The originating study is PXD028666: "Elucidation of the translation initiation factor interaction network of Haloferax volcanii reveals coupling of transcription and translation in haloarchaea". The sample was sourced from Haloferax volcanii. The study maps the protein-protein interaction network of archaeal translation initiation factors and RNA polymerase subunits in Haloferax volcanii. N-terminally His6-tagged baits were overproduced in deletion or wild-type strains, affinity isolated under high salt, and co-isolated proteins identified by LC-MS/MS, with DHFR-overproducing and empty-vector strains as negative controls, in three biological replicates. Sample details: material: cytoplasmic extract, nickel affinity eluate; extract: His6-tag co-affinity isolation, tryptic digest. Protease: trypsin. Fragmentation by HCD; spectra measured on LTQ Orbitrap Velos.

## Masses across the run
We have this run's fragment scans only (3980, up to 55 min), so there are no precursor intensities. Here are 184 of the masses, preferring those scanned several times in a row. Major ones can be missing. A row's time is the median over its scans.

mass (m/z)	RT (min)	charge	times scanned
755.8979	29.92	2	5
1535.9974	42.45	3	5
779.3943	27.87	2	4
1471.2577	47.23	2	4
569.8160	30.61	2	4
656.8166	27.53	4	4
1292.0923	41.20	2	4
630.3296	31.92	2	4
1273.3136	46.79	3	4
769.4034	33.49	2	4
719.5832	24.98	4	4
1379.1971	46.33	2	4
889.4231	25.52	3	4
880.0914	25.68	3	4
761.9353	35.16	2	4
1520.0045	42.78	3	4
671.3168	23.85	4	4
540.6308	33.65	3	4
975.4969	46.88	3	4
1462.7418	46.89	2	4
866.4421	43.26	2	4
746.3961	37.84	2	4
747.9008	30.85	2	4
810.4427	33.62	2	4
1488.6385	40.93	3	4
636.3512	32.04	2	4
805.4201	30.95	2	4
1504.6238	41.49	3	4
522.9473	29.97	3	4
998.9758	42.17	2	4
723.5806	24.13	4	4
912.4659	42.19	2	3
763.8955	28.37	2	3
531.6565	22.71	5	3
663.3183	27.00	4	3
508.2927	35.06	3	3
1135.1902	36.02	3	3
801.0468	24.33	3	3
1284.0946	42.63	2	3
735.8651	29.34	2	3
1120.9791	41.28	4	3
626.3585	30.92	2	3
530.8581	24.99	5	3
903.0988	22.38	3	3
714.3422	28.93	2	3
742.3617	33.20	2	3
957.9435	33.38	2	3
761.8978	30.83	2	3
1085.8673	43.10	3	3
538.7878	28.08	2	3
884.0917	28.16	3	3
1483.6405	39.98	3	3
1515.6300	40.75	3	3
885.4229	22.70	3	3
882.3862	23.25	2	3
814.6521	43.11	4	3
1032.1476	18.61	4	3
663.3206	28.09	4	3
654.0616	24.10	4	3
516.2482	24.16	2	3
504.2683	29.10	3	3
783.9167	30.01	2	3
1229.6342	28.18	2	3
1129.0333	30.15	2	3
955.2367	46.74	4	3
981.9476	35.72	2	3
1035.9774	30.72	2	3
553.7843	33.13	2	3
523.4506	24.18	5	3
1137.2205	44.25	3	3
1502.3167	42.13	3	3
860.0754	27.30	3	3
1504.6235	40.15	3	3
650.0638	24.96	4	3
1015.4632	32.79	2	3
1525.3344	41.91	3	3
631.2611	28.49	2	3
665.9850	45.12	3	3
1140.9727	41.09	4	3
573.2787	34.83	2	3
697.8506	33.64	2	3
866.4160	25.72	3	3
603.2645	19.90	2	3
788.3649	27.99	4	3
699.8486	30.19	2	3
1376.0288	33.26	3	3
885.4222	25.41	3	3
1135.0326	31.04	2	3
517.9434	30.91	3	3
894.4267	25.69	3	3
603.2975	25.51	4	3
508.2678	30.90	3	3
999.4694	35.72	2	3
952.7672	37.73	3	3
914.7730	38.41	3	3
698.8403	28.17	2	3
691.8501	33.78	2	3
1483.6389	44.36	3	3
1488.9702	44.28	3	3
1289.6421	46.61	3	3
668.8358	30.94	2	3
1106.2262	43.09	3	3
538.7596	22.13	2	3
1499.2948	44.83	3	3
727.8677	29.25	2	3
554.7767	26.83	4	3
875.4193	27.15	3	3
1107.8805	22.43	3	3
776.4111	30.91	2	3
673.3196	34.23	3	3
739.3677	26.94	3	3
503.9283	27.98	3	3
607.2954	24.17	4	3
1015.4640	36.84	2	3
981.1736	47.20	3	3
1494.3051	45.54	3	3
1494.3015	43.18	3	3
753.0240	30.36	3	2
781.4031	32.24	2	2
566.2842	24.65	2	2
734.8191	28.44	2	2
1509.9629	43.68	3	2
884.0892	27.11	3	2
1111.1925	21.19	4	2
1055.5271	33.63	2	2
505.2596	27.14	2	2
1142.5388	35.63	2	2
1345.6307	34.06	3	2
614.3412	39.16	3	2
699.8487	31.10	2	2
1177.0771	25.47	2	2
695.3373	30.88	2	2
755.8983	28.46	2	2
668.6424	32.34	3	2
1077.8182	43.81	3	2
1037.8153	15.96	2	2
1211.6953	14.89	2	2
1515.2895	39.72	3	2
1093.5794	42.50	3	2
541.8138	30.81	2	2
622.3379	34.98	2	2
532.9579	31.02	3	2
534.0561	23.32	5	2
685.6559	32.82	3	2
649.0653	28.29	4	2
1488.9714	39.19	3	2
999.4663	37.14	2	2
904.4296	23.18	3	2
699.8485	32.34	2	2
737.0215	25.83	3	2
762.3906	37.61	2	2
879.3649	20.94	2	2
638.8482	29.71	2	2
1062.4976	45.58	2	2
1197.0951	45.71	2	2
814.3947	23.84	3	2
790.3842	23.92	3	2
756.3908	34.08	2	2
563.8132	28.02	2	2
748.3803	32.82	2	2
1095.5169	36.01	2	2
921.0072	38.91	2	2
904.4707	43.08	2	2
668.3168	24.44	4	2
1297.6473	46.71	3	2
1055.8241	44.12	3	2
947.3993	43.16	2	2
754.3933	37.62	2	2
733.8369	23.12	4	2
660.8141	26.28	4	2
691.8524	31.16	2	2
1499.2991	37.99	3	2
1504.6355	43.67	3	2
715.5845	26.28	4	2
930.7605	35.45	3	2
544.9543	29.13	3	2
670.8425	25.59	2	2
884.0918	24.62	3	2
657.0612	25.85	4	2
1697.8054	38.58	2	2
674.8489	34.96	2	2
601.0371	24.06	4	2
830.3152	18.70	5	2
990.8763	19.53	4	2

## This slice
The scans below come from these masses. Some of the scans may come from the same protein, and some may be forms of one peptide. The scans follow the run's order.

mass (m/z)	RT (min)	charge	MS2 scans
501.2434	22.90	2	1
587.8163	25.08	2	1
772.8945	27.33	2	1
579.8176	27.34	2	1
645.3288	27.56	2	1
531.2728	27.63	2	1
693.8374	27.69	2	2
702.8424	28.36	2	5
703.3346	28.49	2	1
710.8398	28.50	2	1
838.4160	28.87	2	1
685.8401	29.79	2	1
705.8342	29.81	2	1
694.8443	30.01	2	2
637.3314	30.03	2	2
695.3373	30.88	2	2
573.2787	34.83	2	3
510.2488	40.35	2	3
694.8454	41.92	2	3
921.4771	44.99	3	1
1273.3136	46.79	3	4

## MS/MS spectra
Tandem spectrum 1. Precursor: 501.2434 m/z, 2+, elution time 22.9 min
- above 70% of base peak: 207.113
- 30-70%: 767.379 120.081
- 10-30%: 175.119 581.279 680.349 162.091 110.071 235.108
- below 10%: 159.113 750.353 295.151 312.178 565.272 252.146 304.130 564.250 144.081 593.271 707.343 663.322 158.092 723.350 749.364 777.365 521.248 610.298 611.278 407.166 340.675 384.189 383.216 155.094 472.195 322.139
Top candidate: SFSVD[Dehydrated]TAHR [0.65] / SFSVDT[Dehydrated]AHR [0.25]
The fragments leave the site open.
Protein: Dihydrofolate reductase HdrA (hdrA, P15093)
Assigned peaks, assuming the first: 110.07 imm(H), 120.08 imm(F), 158.09 y1-NH3, 175.12 y1, 207.11 a2, 235.11 b2, 295.15 y2-NH3, 304.13 b3-H2O, 312.18 y2, 322.14 b3, 340.68 y6 2+, 383.22 y3, 384.19 y7 2+, 407.17 int. D[Dehydrated]TAH, 564.25 y5-NH3, 581.28 y5, 663.32 y6-NH3, 680.35 y6, 749.36 y7-H2O, 750.35 y7-NH3, 767.38 y7

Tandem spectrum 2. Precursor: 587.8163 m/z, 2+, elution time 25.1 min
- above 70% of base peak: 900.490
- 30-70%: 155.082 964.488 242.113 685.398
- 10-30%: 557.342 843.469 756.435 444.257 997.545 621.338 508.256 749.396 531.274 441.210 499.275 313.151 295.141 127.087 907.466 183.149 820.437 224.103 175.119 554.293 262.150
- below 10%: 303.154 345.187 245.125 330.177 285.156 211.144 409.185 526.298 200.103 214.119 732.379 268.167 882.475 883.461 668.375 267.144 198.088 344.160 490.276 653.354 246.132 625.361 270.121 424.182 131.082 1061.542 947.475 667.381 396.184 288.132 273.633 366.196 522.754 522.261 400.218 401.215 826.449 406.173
Top candidate: LPGSAQIVM[Oxidation]SR [0.99]
Protein: Dihydrofolate reductase HdrA (hdrA, P15093)
Assigned peaks: 175.12 y1, 183.15 a2, 211.14 b2, 224.10 int. PGS-H2O, 242.11 int. PGS, 245.13 y2-NH3, 262.15 y2, 268.17 b3, 313.15 int. PGSA, 345.19 y3-CH4SO, 366.20 y6-H2O 2+, 400.22 int. SAQI, 409.19 y3, 441.21 int. PGSAQ, 444.26 y4-CH4SO, 499.28 y10-CH4SO 2+, 508.26 y4, 526.30 a6, 531.27 y10 2+, 554.29 b6, 557.34 y5-CH4SO, 621.34 y5, 667.38 b7, 685.40 y6-CH4SO, 749.40 y6, 756.44 y7-CH4SO, 820.44 y7, 843.47 y8-CH4SO, 900.49 y9-CH4SO, 907.47 y8, 964.49 y9, 997.55 y10-CH4SO, 1061.54 y10

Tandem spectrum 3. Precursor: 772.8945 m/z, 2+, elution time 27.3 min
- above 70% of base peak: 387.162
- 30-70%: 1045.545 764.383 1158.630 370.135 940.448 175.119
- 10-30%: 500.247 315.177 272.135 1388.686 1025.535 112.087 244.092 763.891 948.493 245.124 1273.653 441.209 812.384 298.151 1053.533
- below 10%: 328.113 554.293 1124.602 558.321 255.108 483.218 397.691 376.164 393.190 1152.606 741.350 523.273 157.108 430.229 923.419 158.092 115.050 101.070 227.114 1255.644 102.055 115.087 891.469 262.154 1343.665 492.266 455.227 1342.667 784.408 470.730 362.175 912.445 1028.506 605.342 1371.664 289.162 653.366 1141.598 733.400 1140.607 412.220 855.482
Top candidate: RDDLPGSAQIVMSR [0.99]
Protein: Dihydrofolate reductase HdrA (hdrA, P15093)
Assigned peaks: 101.07 imm(Q), 112.09 imm(R-NH3), 157.11 y1-H2O, 158.09 y1-NH3, 175.12 y1, 245.12 y2-NH3, 255.11 b2-NH3, 262.15 y2, 272.14 b2, 362.18 b7-H2O 2+, 370.14 b3-NH3, 376.16 y3-NH3, 387.16 b3, 393.19 y3, 397.69 b8-H2O 2+, 441.21 int. PGSAQ, 470.73 b9 2+, 483.22 b4-NH3, 492.27 y4, 500.25 b4, 523.27 y10 2+, 554.29 int. PGSAQI, 605.34 y5, 733.40 y6, 741.35 b7, 763.89 precursor-H2O 2+, 764.38 precursor-NH3 2+, 812.38 b8, 891.47 y8, 923.42 b9-NH3, 940.45 b9, 948.49 y9, 1025.54 a10, 1028.51 y10-NH3, 1045.55 y10, 1053.53 b10, 1124.60 a11, 1140.61 y11-H2O, 1141.60 y11-NH3, 1152.61 b11, 1158.63 y11, 1255.64 y12-H2O, 1273.65 y12, 1371.66 y13-NH3, 1388.69 y13

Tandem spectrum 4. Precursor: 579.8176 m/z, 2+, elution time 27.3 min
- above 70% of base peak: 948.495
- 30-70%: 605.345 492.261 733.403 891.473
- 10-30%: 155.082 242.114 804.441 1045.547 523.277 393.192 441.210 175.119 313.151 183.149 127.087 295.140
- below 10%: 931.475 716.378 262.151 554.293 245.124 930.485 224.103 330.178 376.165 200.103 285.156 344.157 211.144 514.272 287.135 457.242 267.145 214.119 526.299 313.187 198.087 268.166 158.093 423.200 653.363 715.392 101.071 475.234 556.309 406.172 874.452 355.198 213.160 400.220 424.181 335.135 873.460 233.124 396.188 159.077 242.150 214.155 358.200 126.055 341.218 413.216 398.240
Against scan 2, the neutral mass is about 16.00 Da lighter. Recurring here: scan 2's b2, b3, b6, y1 and y2. Shifted by that mass: scan 2's y3 to 393.19, y4 to 492.26, y5 to 605.35, y6 to 733.40, y7 to 804.44.
Top candidate: LPGSAQIVMSR [0.99]
Protein: Dihydrofolate reductase HdrA (hdrA, P15093)
Assigned peaks: 101.07 imm(Q), 127.09 int. PG-CO, 155.08 int. PG, 158.09 y1-NH3, 159.08 int. SA, 175.12 y1, 183.15 a2, 200.10 int. AQ, 211.14 b2, 213.16 int. IV, 214.16 int. QI-CO, 224.10 int. PGS-H2O, 242.11 int. PGS, 242.15 int. QI, 245.12 y2-NH3, 262.15 y2, 268.17 b3, 287.14 int. SAQ, 313.15 int. PGSA, 313.19 int. AQI, 341.22 int. QIV, 344.16 int. GSAQ, 355.20 b4, 358.20 y6-H2O 2+, 376.17 y3-NH3, 393.19 y3, 400.22 int. SAQI, 441.21 int. PGSAQ, 475.23 y4-NH3, 492.26 y4, 514.27 y10-H2O 2+, 523.28 y10 2+, 526.30 a6, 554.29 b6, 605.35 y5, 715.39 y6-H2O, 716.38 y6-NH3, 733.40 y6, 804.44 y7, 873.46 y8-H2O, 874.45 y8-NH3, 891.47 y8, 930.49 y9-H2O, 931.48 y9-NH3, 948.50 y9, 1045.55 y10

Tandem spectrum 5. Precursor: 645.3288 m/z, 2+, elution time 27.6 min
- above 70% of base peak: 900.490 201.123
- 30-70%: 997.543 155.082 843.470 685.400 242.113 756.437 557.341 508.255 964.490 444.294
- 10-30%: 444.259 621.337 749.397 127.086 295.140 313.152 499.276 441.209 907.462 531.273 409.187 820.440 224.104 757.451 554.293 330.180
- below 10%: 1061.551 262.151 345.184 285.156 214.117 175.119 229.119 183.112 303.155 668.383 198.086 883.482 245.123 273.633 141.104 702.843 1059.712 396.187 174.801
Compared with scan 2, this peptide measures about 115.03 Da heavier. The peaks in common include that scan's y4, y5, y6, y7, y8, y9, y10 and y10 2+.
Top candidate: DLPGSAQIVM[Oxidation]SR [0.99]
Protein: Dihydrofolate reductase HdrA (hdrA, P15093)
Assigned peaks: 175.12 y1, 201.12 a2, 224.10 int. PGS-H2O, 229.12 b2, 242.11 int. PGS, 245.12 y2-NH3, 262.15 y2, 313.15 int. PGSA, 409.19 y3, 441.21 int. PGSAQ, 444.26 y4-CH4SO, 499.28 y10-CH4SO 2+, 508.26 y4, 531.27 y10 2+, 554.29 int. PGSAQI, 557.34 y5-CH4SO, 621.34 y5, 685.40 y6-CH4SO, 749.40 y6, 756.44 y7-CH4SO, 820.44 y7, 843.47 y8-CH4SO, 900.49 y9-CH4SO, 907.46 y8, 964.49 y9, 997.54 y10-CH4SO, 1061.55 y10

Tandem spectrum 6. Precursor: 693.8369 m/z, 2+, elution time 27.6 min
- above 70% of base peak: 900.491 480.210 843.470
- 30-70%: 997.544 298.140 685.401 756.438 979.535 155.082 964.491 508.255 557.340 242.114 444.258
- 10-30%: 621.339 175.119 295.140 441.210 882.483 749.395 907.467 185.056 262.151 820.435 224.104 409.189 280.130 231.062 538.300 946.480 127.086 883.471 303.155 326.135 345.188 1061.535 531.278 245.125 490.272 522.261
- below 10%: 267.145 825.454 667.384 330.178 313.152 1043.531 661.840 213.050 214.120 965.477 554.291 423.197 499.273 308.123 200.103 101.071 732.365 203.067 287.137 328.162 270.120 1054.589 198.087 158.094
Top candidate: D[Dehydrated]DLPGSAQIVM[Oxidation]SR [0.40] / DD[Dehydrated]LPGSAQIVM[Oxidation]SR [0.40] / none of these [0.20]
The fragments leave the site open.
Protein: Dihydrofolate reductase HdrA (hdrA, P15093), if the peptide is right
Assigned peaks, assuming the first: 101.07 imm(Q), 158.09 y1-NH3, 175.12 y1, 185.06 a2, 213.05 b2, 224.10 int. PGS-H2O, 242.11 int. PGS, 245.13 y2-NH3, 262.15 y2, 287.14 int. SAQ, 298.14 a3, 308.12 b3-H2O, 313.15 int. PGSA, 326.14 b3, 345.19 y3-CH4SO, 409.19 y3, 441.21 int. PGSAQ, 444.26 y4-CH4SO, 480.21 b5, 499.27 y10-CH4SO 2+, 508.26 y4, 531.28 y10 2+, 554.29 int. PGSAQI, 557.34 y5-CH4SO, 621.34 y5, 661.84 precursor-CH4SO 2+, 685.40 y6-CH4SO, 732.37 y6-NH3, 749.40 y6, 756.44 y7-CH4SO, 820.44 y7, 843.47 y8-CH4SO, 900.49 y9-CH4SO, 907.47 y8, 946.48 y9-H2O, 964.49 y9, 997.54 y10-CH4SO, 1043.53 y10-H2O, 1061.54 y10

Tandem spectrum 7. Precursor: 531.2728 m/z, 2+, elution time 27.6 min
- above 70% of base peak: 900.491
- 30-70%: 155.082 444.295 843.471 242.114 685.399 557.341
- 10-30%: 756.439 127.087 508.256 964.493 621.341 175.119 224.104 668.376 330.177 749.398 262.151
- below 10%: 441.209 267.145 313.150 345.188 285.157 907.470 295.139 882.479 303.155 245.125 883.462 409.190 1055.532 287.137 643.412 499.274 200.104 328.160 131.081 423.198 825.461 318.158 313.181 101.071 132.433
Against scan 2, the neutral mass is about 113.09 Da lighter. Shared peaks include scan 2's y1, y2, y3, y4, y5, y6, y8 and y9. Moved by the same mass: that scan's b3 to 155.08 (b2 here), b6 to 441.21 (b5 here).
Top candidate: PGSAQIVM[Oxidation]SR [0.99]
Protein: Dihydrofolate reductase HdrA (hdrA, P15093)
Assigned peaks: 101.07 imm(Q), 127.09 a2, 155.08 b2, 175.12 y1, 224.10 b3-H2O, 242.11 b3, 245.13 y2-NH3, 262.15 y2, 285.16 a4, 287.14 int. SAQ, 295.14 b4-H2O, 313.15 b4, 345.19 y3-CH4SO, 409.19 y3, 423.20 b5-H2O, 441.21 b5, 499.27 precursor-CH4SO 2+, 508.26 y4, 557.34 y5-CH4SO, 621.34 y5, 685.40 y6-CH4SO, 749.40 y6, 756.44 y7-CH4SO, 843.47 y8-CH4SO, 900.49 y9-CH4SO, 907.47 y8, 964.49 y9

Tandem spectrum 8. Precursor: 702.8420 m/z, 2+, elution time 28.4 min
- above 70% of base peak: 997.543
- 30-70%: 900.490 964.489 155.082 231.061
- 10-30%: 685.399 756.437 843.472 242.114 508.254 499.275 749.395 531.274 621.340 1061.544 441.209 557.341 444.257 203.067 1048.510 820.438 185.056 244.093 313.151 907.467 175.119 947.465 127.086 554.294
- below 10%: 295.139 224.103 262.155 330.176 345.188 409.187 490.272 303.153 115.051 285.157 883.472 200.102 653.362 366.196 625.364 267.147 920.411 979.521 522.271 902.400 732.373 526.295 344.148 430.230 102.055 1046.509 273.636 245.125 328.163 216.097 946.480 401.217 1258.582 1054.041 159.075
Compared with scan 5, the neutral mass is about 115.03 Da heavier. Shared peaks include scan 5's y4, y5, y6, y7, y8, y9, y10 and y10 2+. Shifted by that mass: that scan's b2 to 344.15 (b3 here).
Top candidate: DDLPGSAQIVM[Oxidation]SR [0.99]
Protein: Dihydrofolate reductase HdrA (hdrA, P15093)
Assigned peaks: 175.12 y1, 203.07 a2, 216.10 int. GSA, 224.10 int. PGS-H2O, 231.06 b2, 242.11 int. PGS, 245.13 y2-NH3, 262.16 y2, 313.15 int. PGSA, 344.15 b3, 345.19 y3-CH4SO, 366.20 y6-H2O 2+, 409.19 y3, 441.21 int. PGSAQ, 444.26 y4-CH4SO, 499.28 y10-CH4SO 2+, 508.25 y4, 522.27 y10-H2O 2+, 531.27 y10 2+, 554.29 int. PGSAQI, 557.34 y5-CH4SO, 621.34 y5, 685.40 y6-CH4SO, 732.37 y6-NH3, 749.40 y6, 756.44 y7-CH4SO, 820.44 y7, 843.47 y8-CH4SO, 900.49 y9-CH4SO, 907.47 y8, 946.48 y9-H2O, 947.47 y9-NH3, 964.49 y9, 997.54 y10-CH4SO, 1061.54 y10

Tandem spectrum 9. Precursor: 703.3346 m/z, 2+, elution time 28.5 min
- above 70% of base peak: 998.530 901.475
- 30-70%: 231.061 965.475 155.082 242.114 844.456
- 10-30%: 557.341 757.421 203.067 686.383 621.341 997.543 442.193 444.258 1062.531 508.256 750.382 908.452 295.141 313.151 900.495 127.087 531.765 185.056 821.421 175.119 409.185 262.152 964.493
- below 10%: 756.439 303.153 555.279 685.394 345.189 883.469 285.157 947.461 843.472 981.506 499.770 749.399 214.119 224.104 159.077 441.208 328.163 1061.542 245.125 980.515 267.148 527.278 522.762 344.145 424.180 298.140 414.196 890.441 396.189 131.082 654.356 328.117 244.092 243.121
Compared with scan 8, this peptide measures about 0.99 Da heavier. The peaks in common include scan 8's b2, b3, y1, y2, y3, y4 and y5. Shifted by that mass: scan 8's y6 to 750.38, y7 to 821.42, y8 to 908.45, y9 to 965.48, y10 to 1062.53.
Top candidate: DDLPGSAQ[Deamidated]IVM[Oxidation]SR [0.98]
Protein: Dihydrofolate reductase HdrA (hdrA, P15093)
Assigned peaks: 175.12 y1, 203.07 a2, 224.10 int. PGS-H2O, 231.06 b2, 242.11 int. PGS, 245.13 y2-NH3, 262.15 y2, 313.15 int. PGSA, 344.15 b3, 345.19 y3-CH4SO, 409.19 y3, 442.19 int. PGSAQ[Deamidated], 444.26 y4-CH4SO, 499.77 y10-CH4SO 2+, 508.26 y4, 522.76 y10-H2O 2+, 531.77 y10 2+, 555.28 int. PGSAQ[Deamidated]I, 557.34 y5-CH4SO, 621.34 y5, 686.38 y6-CH4SO, 750.38 y6, 757.42 y7-CH4SO, 821.42 y7, 844.46 y8-CH4SO, 890.44 y8-H2O, 901.48 y9-CH4SO, 908.45 y8, 947.46 y9-H2O, 965.48 y9, 998.53 y10-CH4SO, 1062.53 y10

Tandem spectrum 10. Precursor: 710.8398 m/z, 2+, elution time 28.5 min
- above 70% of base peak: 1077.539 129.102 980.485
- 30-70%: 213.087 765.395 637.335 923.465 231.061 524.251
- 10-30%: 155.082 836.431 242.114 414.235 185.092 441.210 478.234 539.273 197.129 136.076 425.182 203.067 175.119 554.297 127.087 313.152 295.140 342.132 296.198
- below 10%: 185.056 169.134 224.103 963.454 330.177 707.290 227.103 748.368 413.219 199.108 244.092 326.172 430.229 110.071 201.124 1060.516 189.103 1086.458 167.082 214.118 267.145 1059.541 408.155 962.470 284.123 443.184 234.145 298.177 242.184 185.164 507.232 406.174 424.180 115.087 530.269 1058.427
Against scan 8, this peptide measures about 16.00 Da heavier. Shared peaks include scan 8's b2 and y1. Shifted by that mass: that scan's y3 to 425.18, y4 to 524.25, y5 to 637.34, y6 to 765.40, y7 to 836.43.
Top candidate: DDLPGSAQIVM[Dioxidation]SR [0.85] / none of these [0.15]
Protein: Dihydrofolate reductase HdrA (hdrA, P15093)
Assigned peaks: 127.09 int. PG-CO, 155.08 int. PG, 175.12 y1, 203.07 a2, 224.10 int. PGS-H2O, 231.06 b2, 242.11 int. PGS, 313.15 int. PGSA, 326.17 int. DLP, 408.16 y3-NH3, 425.18 y3, 441.21 int. PGSAQ, 524.25 y4, 530.27 y10-H2O 2+, 539.27 y10 2+, 554.30 int. PGSAQI, 637.34 y5, 748.37 y6-NH3, 765.40 y6, 836.43 y7, 923.47 y8, 962.47 y9-H2O, 963.45 y9-NH3, 980.49 y9, 1060.52 y10-NH3, 1077.54 y10

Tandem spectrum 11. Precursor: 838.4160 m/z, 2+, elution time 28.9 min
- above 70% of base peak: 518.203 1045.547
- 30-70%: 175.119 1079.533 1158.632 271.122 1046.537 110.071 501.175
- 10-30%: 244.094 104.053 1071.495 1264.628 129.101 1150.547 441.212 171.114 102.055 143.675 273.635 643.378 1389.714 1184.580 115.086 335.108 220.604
Compared with scan 3, the neutral mass is about 131.04 Da heavier. Recurring here: scan 3's y1, y10 and y11. Shifted by that mass: scan 3's b3 to 518.20 (b4 here), b9 to 1071.50 (b10 here), b10 to 1184.58 (b11 here).
Top candidate: MRDDLPGSAQIVMSR [0.90]
Protein: Dihydrofolate reductase HdrA (hdrA, P15093)
Assigned peaks: 104.05 imm(M), 175.12 y1, 271.12 b2-NH3, 441.21 int. PGSAQ, 501.18 b4-NH3, 518.20 b4, 1045.55 y10, 1071.50 b10, 1158.63 y11, 1184.58 b11

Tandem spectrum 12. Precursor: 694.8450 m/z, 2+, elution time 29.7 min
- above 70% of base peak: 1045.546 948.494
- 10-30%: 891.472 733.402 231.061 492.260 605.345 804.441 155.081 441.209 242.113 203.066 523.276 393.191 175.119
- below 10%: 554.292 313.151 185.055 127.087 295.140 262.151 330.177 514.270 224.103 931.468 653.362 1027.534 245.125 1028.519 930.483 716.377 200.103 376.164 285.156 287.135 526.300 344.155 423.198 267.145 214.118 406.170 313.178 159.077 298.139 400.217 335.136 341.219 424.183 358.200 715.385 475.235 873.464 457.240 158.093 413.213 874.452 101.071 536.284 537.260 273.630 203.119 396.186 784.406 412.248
Against scan 8, this peptide measures about 15.99 Da lighter. Shared peaks include scan 8's b2, y1 and y2. Moved by the same mass: that scan's y3 to 393.19, y4 to 492.26, y5 to 605.35, y6 to 733.40, y7 to 804.44.
Top candidate: DDLPGSAQIVMSR [0.99]
Protein: Dihydrofolate reductase HdrA (hdrA, P15093)
Assigned peaks: 101.07 imm(Q), 127.09 int. PG-CO, 155.08 int. PG, 158.09 y1-NH3, 159.08 int. SA, 175.12 y1, 200.10 int. AQ, 203.07 a2, 224.10 int. PGS-H2O, 231.06 b2, 242.11 int. PGS, 245.13 y2-NH3, 262.15 y2, 287.14 int. SAQ, 313.15 int. PGSA, 341.22 int. QIV, 344.16 int. GSAQ, 358.20 y6-H2O 2+, 376.16 y3-NH3, 393.19 y3, 400.22 int. SAQI, 441.21 int. PGSAQ, 475.24 y4-NH3, 492.26 y4, 514.27 y10-H2O 2+, 523.28 y10 2+, 554.29 int. PGSAQI, 605.35 y5, 716.38 y6-NH3, 733.40 y6, 804.44 y7, 873.46 y8-H2O, 874.45 y8-NH3, 891.47 y8, 930.48 y9-H2O, 931.47 y9-NH3, 948.49 y9, 1027.53 y10-H2O, 1028.52 y10-NH3, 1045.55 y10

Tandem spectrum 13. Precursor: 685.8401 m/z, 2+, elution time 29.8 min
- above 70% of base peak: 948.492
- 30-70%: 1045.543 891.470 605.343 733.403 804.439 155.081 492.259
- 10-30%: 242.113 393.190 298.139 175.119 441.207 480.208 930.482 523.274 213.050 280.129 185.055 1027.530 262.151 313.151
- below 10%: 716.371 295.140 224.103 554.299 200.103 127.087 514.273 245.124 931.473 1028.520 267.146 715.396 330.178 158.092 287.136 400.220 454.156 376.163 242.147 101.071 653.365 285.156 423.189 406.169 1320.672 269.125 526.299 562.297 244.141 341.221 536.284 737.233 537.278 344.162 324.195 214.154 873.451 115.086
Top candidate: D[Dehydrated]DLPGSAQIVMSR [0.45] / DD[Dehydrated]LPGSAQIVMSR [0.45]
The fragments leave the site open.
Protein: Dihydrofolate reductase HdrA (hdrA, P15093)
Assigned peaks, assuming the first: 101.07 imm(Q), 127.09 int. PG-CO, 155.08 int. PG, 158.09 y1-NH3, 175.12 y1, 185.06 a2, 200.10 int. AQ, 213.05 b2, 214.15 int. QI-CO, 224.10 int. PGS-H2O, 242.11 int. PGS, 242.15 int. QI, 244.14 y2-H2O, 245.12 y2-NH3, 262.15 y2, 269.13 int. SAQ-H2O, 287.14 int. SAQ, 298.14 a3, 313.15 int. PGSA, 376.16 y3-NH3, 393.19 y3, 400.22 int. SAQI, 423.19 b4, 441.21 int. PGSAQ, 480.21 b5, 492.26 y4, 514.27 y10-H2O 2+, 523.27 y10 2+, 605.34 y5, 715.40 y6-H2O, 716.37 y6-NH3, 733.40 y6, 804.44 y7, 891.47 y8, 930.48 y9-H2O, 931.47 y9-NH3, 948.49 y9, 1027.53 y10-H2O, 1028.52 y10-NH3, 1045.54 y10

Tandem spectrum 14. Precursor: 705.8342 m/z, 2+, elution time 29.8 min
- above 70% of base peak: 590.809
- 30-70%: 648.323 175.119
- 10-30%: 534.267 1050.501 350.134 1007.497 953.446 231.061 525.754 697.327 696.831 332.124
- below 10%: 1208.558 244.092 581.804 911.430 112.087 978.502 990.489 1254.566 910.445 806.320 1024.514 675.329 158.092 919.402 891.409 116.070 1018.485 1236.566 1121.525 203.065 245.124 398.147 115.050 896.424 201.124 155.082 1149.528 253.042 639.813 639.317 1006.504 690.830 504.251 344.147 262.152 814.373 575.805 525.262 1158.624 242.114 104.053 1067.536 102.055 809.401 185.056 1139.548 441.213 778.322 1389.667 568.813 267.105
Top candidate: unassigned

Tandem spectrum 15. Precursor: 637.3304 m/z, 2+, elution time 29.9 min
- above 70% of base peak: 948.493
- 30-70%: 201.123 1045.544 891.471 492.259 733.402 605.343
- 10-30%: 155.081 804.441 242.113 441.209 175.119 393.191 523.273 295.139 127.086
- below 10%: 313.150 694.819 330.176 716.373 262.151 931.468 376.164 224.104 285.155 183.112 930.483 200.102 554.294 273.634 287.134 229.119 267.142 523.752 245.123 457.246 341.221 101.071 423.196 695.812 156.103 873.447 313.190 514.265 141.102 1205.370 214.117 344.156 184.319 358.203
Relative to scan 5, the neutral mass is about 16.00 Da lighter. Recurring here: scan 5's b2, y1 and y2. Shifted by that mass: scan 5's y3 to 393.19, y4 to 492.26, y5 to 605.34, y6 to 733.40, y7 to 804.44.
Top candidate: DLPGSAQIVMSR [0.99]
Protein: Dihydrofolate reductase HdrA (hdrA, P15093)
Assigned peaks: 101.07 imm(Q), 127.09 int. PG-CO, 155.08 int. PG, 175.12 y1, 200.10 int. AQ, 201.12 a2, 224.10 int. PGS-H2O, 229.12 b2, 242.11 int. PGS, 245.12 y2-NH3, 262.15 y2, 287.13 int. SAQ, 313.15 int. PGSA, 341.22 int. QIV, 344.16 int. GSAQ, 358.20 y6-H2O 2+, 376.16 y3-NH3, 393.19 y3, 441.21 int. PGSAQ, 492.26 y4, 523.27 y10 2+, 554.29 int. PGSAQI, 605.34 y5, 716.37 y6-NH3, 733.40 y6, 804.44 y7, 891.47 y8, 930.48 y9-H2O, 931.47 y9-NH3, 948.49 y9, 1045.54 y10

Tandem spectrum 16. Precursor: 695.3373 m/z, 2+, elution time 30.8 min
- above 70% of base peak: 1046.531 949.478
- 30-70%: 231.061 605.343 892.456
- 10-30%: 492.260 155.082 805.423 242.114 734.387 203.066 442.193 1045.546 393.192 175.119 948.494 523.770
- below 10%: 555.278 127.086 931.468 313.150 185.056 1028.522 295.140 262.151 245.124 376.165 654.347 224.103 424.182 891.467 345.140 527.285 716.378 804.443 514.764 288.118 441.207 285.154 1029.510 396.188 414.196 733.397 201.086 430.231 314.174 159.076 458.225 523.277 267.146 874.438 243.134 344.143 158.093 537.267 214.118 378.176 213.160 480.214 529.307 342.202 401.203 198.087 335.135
Against scan 12, this peptide measures about 0.98 Da heavier. Recurring here: scan 12's b2, y1, y2, y3, y4 and y5. Shifted by that mass: that scan's y6 to 734.39, y7 to 805.42, y8 to 892.46, y9 to 949.48, y10 to 1046.53.
Top candidate: DDLPGSAQ[Deamidated]IVMSR [0.99]
Protein: Dihydrofolate reductase HdrA (hdrA, P15093)
Assigned peaks: 127.09 int. PG-CO, 155.08 int. PG, 158.09 y1-NH3, 159.08 int. SA, 175.12 y1, 201.09 int. AQ[Deamidated], 203.07 a2, 213.16 int. IV, 224.10 int. PGS-H2O, 231.06 b2, 242.11 int. PGS, 243.13 int. Q[Deamidated]I, 245.12 y2-NH3, 262.15 y2, 288.12 int. SAQ[Deamidated], 313.15 int. PGSA, 342.20 int. Q[Deamidated]IV, 344.14 b3, 345.14 int. GSAQ[Deamidated], 376.17 y3-NH3, 393.19 y3, 401.20 int. SAQ[Deamidated]I, 442.19 int. PGSAQ[Deamidated], 480.21 b5-H2O, 492.26 y4, 514.76 y10-H2O 2+, 523.77 y10 2+, 555.28 int. PGSAQ[Deamidated]I, 605.34 y5, 716.38 y6-H2O, 734.39 y6, 805.42 y7, 874.44 y8-H2O, 892.46 y8, 931.47 y9-H2O, 949.48 y9, 1028.52 y10-H2O, 1029.51 y10-NH3, 1046.53 y10

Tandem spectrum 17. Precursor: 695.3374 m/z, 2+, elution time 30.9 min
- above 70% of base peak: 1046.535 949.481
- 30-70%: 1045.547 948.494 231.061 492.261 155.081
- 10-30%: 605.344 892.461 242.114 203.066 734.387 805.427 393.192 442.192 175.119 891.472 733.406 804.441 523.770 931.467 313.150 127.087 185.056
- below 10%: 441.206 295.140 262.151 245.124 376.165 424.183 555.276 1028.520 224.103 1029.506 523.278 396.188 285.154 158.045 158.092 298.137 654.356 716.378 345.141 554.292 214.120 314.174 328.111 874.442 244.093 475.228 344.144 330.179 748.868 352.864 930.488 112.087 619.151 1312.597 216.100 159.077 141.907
Same precursor as scan 16 and at about the same time. Recurring here: that scan's y4, y5, y6, y7, y8, y9, y10 and y10 2+.
Top candidate: DDLPGSAQ[Deamidated]IVMSR [0.90]
Protein: Dihydrofolate reductase HdrA (hdrA, P15093)
Assigned peaks: 112.09 imm(R-NH3), 127.09 int. PG-CO, 155.08 int. PG, 158.09 y1-NH3, 159.08 int. SA, 175.12 y1, 203.07 a2, 216.10 int. GSA, 224.10 int. PGS-H2O, 231.06 b2, 242.11 int. PGS, 245.12 y2-NH3, 262.15 y2, 313.15 int. PGSA, 314.17 int. AQ[Deamidated]I, 344.14 b3, 345.14 int. GSAQ[Deamidated], 376.17 y3-NH3, 393.19 y3, 442.19 int. PGSAQ[Deamidated], 492.26 y4, 523.77 y10 2+, 555.28 int. PGSAQ[Deamidated]I, 605.34 y5, 716.38 y6-H2O, 734.39 y6, 805.43 y7, 874.44 y8-H2O, 892.46 y8, 931.47 y9-H2O, 949.48 y9, 1028.52 y10-H2O, 1029.51 y10-NH3, 1046.54 y10

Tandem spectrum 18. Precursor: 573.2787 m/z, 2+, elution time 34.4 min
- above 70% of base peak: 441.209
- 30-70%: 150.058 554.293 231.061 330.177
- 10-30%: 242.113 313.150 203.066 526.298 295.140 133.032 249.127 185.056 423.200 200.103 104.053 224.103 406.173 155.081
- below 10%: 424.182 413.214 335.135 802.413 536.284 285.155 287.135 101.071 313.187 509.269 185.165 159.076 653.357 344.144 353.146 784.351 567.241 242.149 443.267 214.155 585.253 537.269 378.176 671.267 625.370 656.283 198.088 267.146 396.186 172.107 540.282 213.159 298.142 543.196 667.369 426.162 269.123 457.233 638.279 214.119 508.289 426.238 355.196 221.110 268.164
Against scan 12, this peptide measures about 243.13 Da lighter. Shared peaks include that scan's b2. Shifted by that mass: scan 12's y3 to 150.06 (y1 here), y4 to 249.13 (y2 here), y10 to 802.41 (y8 here).
Top candidate: DDLPGSAQIVM [0.99]
Protein: Dihydrofolate reductase HdrA (hdrA, P15093)
Assigned peaks: 101.07 imm(Q), 104.05 imm(M), 150.06 y1, 203.07 a2, 224.10 int. PGS-H2O, 231.06 b2, 242.11 int. PGS, 249.13 y2, 268.16 int. LPG, 269.12 int. SAQ-H2O, 287.14 int. SAQ, 313.15 int. PGSA, 313.19 int. AQI, 344.14 b3, 355.20 int. LPGS, 441.21 int. PGSAQ, 554.29 int. PGSAQI, 567.24 b6-H2O, 585.25 b6, 638.28 b7-H2O, 656.28 b7, 784.35 b8, 802.41 y8

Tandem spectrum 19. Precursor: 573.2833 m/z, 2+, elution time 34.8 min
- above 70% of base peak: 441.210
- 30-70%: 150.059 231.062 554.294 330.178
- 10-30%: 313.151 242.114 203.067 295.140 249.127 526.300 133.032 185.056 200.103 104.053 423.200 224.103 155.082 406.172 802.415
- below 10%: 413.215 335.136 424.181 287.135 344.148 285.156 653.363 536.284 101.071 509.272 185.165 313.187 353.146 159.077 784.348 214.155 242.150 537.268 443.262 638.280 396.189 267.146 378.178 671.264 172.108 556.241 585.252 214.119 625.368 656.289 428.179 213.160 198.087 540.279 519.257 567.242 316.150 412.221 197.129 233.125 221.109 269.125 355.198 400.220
The same precursor as scan 18 and at about the same time. Shared peaks include that scan's b2, b3, b6, b7, b8, y1, y2 and y8.
Top candidate: DDLPGSAQIVM [0.90]
Protein: Dihydrofolate reductase HdrA (hdrA, P15093)
Assigned peaks: 101.07 imm(Q), 104.05 imm(M), 150.06 y1, 203.07 a2, 224.10 int. PGS-H2O, 231.06 b2, 242.11 int. PGS, 249.13 y2, 269.13 int. SAQ-H2O, 287.14 int. SAQ, 313.15 int. PGSA, 313.19 int. AQI, 316.15 a3, 344.15 b3, 355.20 int. LPGS, 400.22 int. SAQI, 441.21 int. PGSAQ, 554.29 int. PGSAQI, 567.24 b6-H2O, 585.25 b6, 638.28 b7-H2O, 656.29 b7, 784.35 b8, 802.42 y8

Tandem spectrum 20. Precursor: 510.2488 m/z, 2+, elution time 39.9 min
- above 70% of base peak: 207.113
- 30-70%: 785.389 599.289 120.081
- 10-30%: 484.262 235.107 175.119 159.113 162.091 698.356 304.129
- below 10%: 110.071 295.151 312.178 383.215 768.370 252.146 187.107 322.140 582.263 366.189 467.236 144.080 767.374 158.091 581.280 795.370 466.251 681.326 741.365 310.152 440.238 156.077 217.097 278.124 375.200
Top candidate: SFSVDTAHR [0.99]
Protein: Dihydrofolate reductase HdrA (hdrA, P15093)
Assigned peaks: 110.07 imm(H), 120.08 imm(F), 158.09 y1-NH3, 159.11 int. SV-CO, 175.12 y1, 187.11 int. SV, 207.11 a2, 217.10 b2-H2O, 235.11 b2, 295.15 y2-NH3, 304.13 b3-H2O, 310.15 int. TAH, 312.18 y2, 322.14 b3, 366.19 y3-NH3, 383.22 y3, 466.25 y4-H2O, 467.24 y4-NH3, 484.26 y4, 581.28 y5-H2O, 582.26 y5-NH3, 599.29 y5, 681.33 y6-NH3, 698.36 y6, 767.37 y7-H2O, 768.37 y7-NH3, 785.39 y7

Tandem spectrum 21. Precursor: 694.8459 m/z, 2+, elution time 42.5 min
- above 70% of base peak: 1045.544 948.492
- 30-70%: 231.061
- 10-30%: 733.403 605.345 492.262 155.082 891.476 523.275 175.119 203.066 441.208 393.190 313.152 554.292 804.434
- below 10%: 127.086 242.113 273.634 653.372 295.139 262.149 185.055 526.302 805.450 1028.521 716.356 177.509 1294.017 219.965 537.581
Same precursor as scan 12, but 13 min later. The peaks in common include that scan's y4, y5, y6, y7, y8, y9, y10 and y10 2+.
Top candidate: DDLPGSAQIVMSR [0.99]
Protein: Dihydrofolate reductase HdrA (hdrA, P15093)
Assigned peaks: 127.09 int. PG-CO, 155.08 int. PG, 175.12 y1, 203.07 a2, 231.06 b2, 242.11 int. PGS, 262.15 y2, 313.15 int. PGSA, 393.19 y3, 441.21 int. PGSAQ, 492.26 y4, 523.28 y10 2+, 554.29 int. PGSAQI, 605.35 y5, 733.40 y6, 804.43 y7, 891.48 y8, 948.49 y9, 1028.52 y10-NH3, 1045.54 y10

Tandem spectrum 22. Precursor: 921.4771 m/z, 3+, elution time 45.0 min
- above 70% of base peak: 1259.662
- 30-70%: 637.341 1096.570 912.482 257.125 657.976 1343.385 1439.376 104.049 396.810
Top candidate: ASLDAETAYVIGGAAIYALFQPHLDR [0.60] / none of these [0.40]
Protein: Dihydrofolate reductase HdrA (hdrA, P15093), if the peptide is right
Assigned peaks: 257.13 int. GGAA, 637.34 y5, 912.48 y7, 1096.57 y9, 1259.66 y10

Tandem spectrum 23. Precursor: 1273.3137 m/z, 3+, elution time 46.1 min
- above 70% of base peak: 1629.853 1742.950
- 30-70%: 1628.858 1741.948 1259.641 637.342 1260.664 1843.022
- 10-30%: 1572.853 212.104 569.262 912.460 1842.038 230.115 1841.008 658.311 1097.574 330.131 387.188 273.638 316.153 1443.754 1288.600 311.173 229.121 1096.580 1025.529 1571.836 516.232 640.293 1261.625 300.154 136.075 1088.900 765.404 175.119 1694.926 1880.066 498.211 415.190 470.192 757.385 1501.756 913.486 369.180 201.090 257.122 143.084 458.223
Top candidate: AASVEEAVDIAASLDAETAYVIGGAAIYALFQPHLDR [0.90]
Protein: Dihydrofolate reductase HdrA (hdrA, P15093)
Assigned peaks: 136.08 imm(Y), 143.08 b2, 175.12 y1, 212.10 b3-H2O, 230.12 b3, 257.12 int. GGAA, 300.15 int. EAV, 311.17 b4-H2O, 316.15 int. SVE, 330.13 int. EEA, 387.19 int. ASVE, 458.22 b5, 569.26 b6-H2O, 637.34 y5, 640.29 b7-H2O, 658.31 b7, 757.39 b8, 765.40 y6, 912.46 y7, 1096.58 y9, 1097.57 y9 isotope, 1259.64 y10, 1443.75 y12, 1571.84 y14, 1572.85 y14 isotope, 1628.86 y15, 1629.85 y15 isotope, 1741.95 y16, 1742.95 y16 isotope, 1841.01 y17

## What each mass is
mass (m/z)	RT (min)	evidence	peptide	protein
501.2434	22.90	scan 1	SFSVD[Dehydrated]TAHR (site uncertain)	hdrA
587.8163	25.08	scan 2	LPGSAQIVM[Oxidation]SR	hdrA
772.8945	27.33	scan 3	RDDLPGSAQIVMSR	hdrA
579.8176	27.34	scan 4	LPGSAQIVMSR	hdrA
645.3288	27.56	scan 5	DLPGSAQIVM[Oxidation]SR	hdrA
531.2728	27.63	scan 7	PGSAQIVM[Oxidation]SR	hdrA
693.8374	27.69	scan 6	D[Dehydrated]DLPGSAQIVM[Oxidation]SR (only a guess)	hdrA, if the peptide is right
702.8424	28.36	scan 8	DDLPGSAQIVM[Oxidation]SR	hdrA
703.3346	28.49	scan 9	DDLPGSAQ[Deamidated]IVM[Oxidation]SR	hdrA
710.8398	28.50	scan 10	DDLPGSAQIVM[Dioxidation]SR	hdrA
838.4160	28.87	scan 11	MRDDLPGSAQIVMSR	hdrA
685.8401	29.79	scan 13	D[Dehydrated]DLPGSAQIVMSR (site uncertain)	hdrA
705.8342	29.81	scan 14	unassigned	-
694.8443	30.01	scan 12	DDLPGSAQIVMSR	hdrA
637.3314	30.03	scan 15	DLPGSAQIVMSR	hdrA
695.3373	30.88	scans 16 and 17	DDLPGSAQ[Deamidated]IVMSR	hdrA
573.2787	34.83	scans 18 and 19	DDLPGSAQIVM	hdrA
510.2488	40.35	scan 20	SFSVDTAHR	hdrA
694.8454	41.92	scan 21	DDLPGSAQIVMSR	hdrA
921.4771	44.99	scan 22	ASLDAETAYVIGGAAIYALFQPHLDR (uncertain)	hdrA, if the peptide is right
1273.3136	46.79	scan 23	AASVEEAVDIAASLDAETAYVIGGAAIYALFQPHLDR	hdrA

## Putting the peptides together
- Scans 1, 2, 3, 4, 5, 7, 8, 9, 10, 11, 12, 13, 15, 16, 17, 18, 19, 20, 21 and 23: 9 peptides of Dihydrofolate reductase HdrA (hdrA, P15093). These scans cover residues 52-66 and 70-115 of its 162 residues. Scans 6 and 22 may belong here too.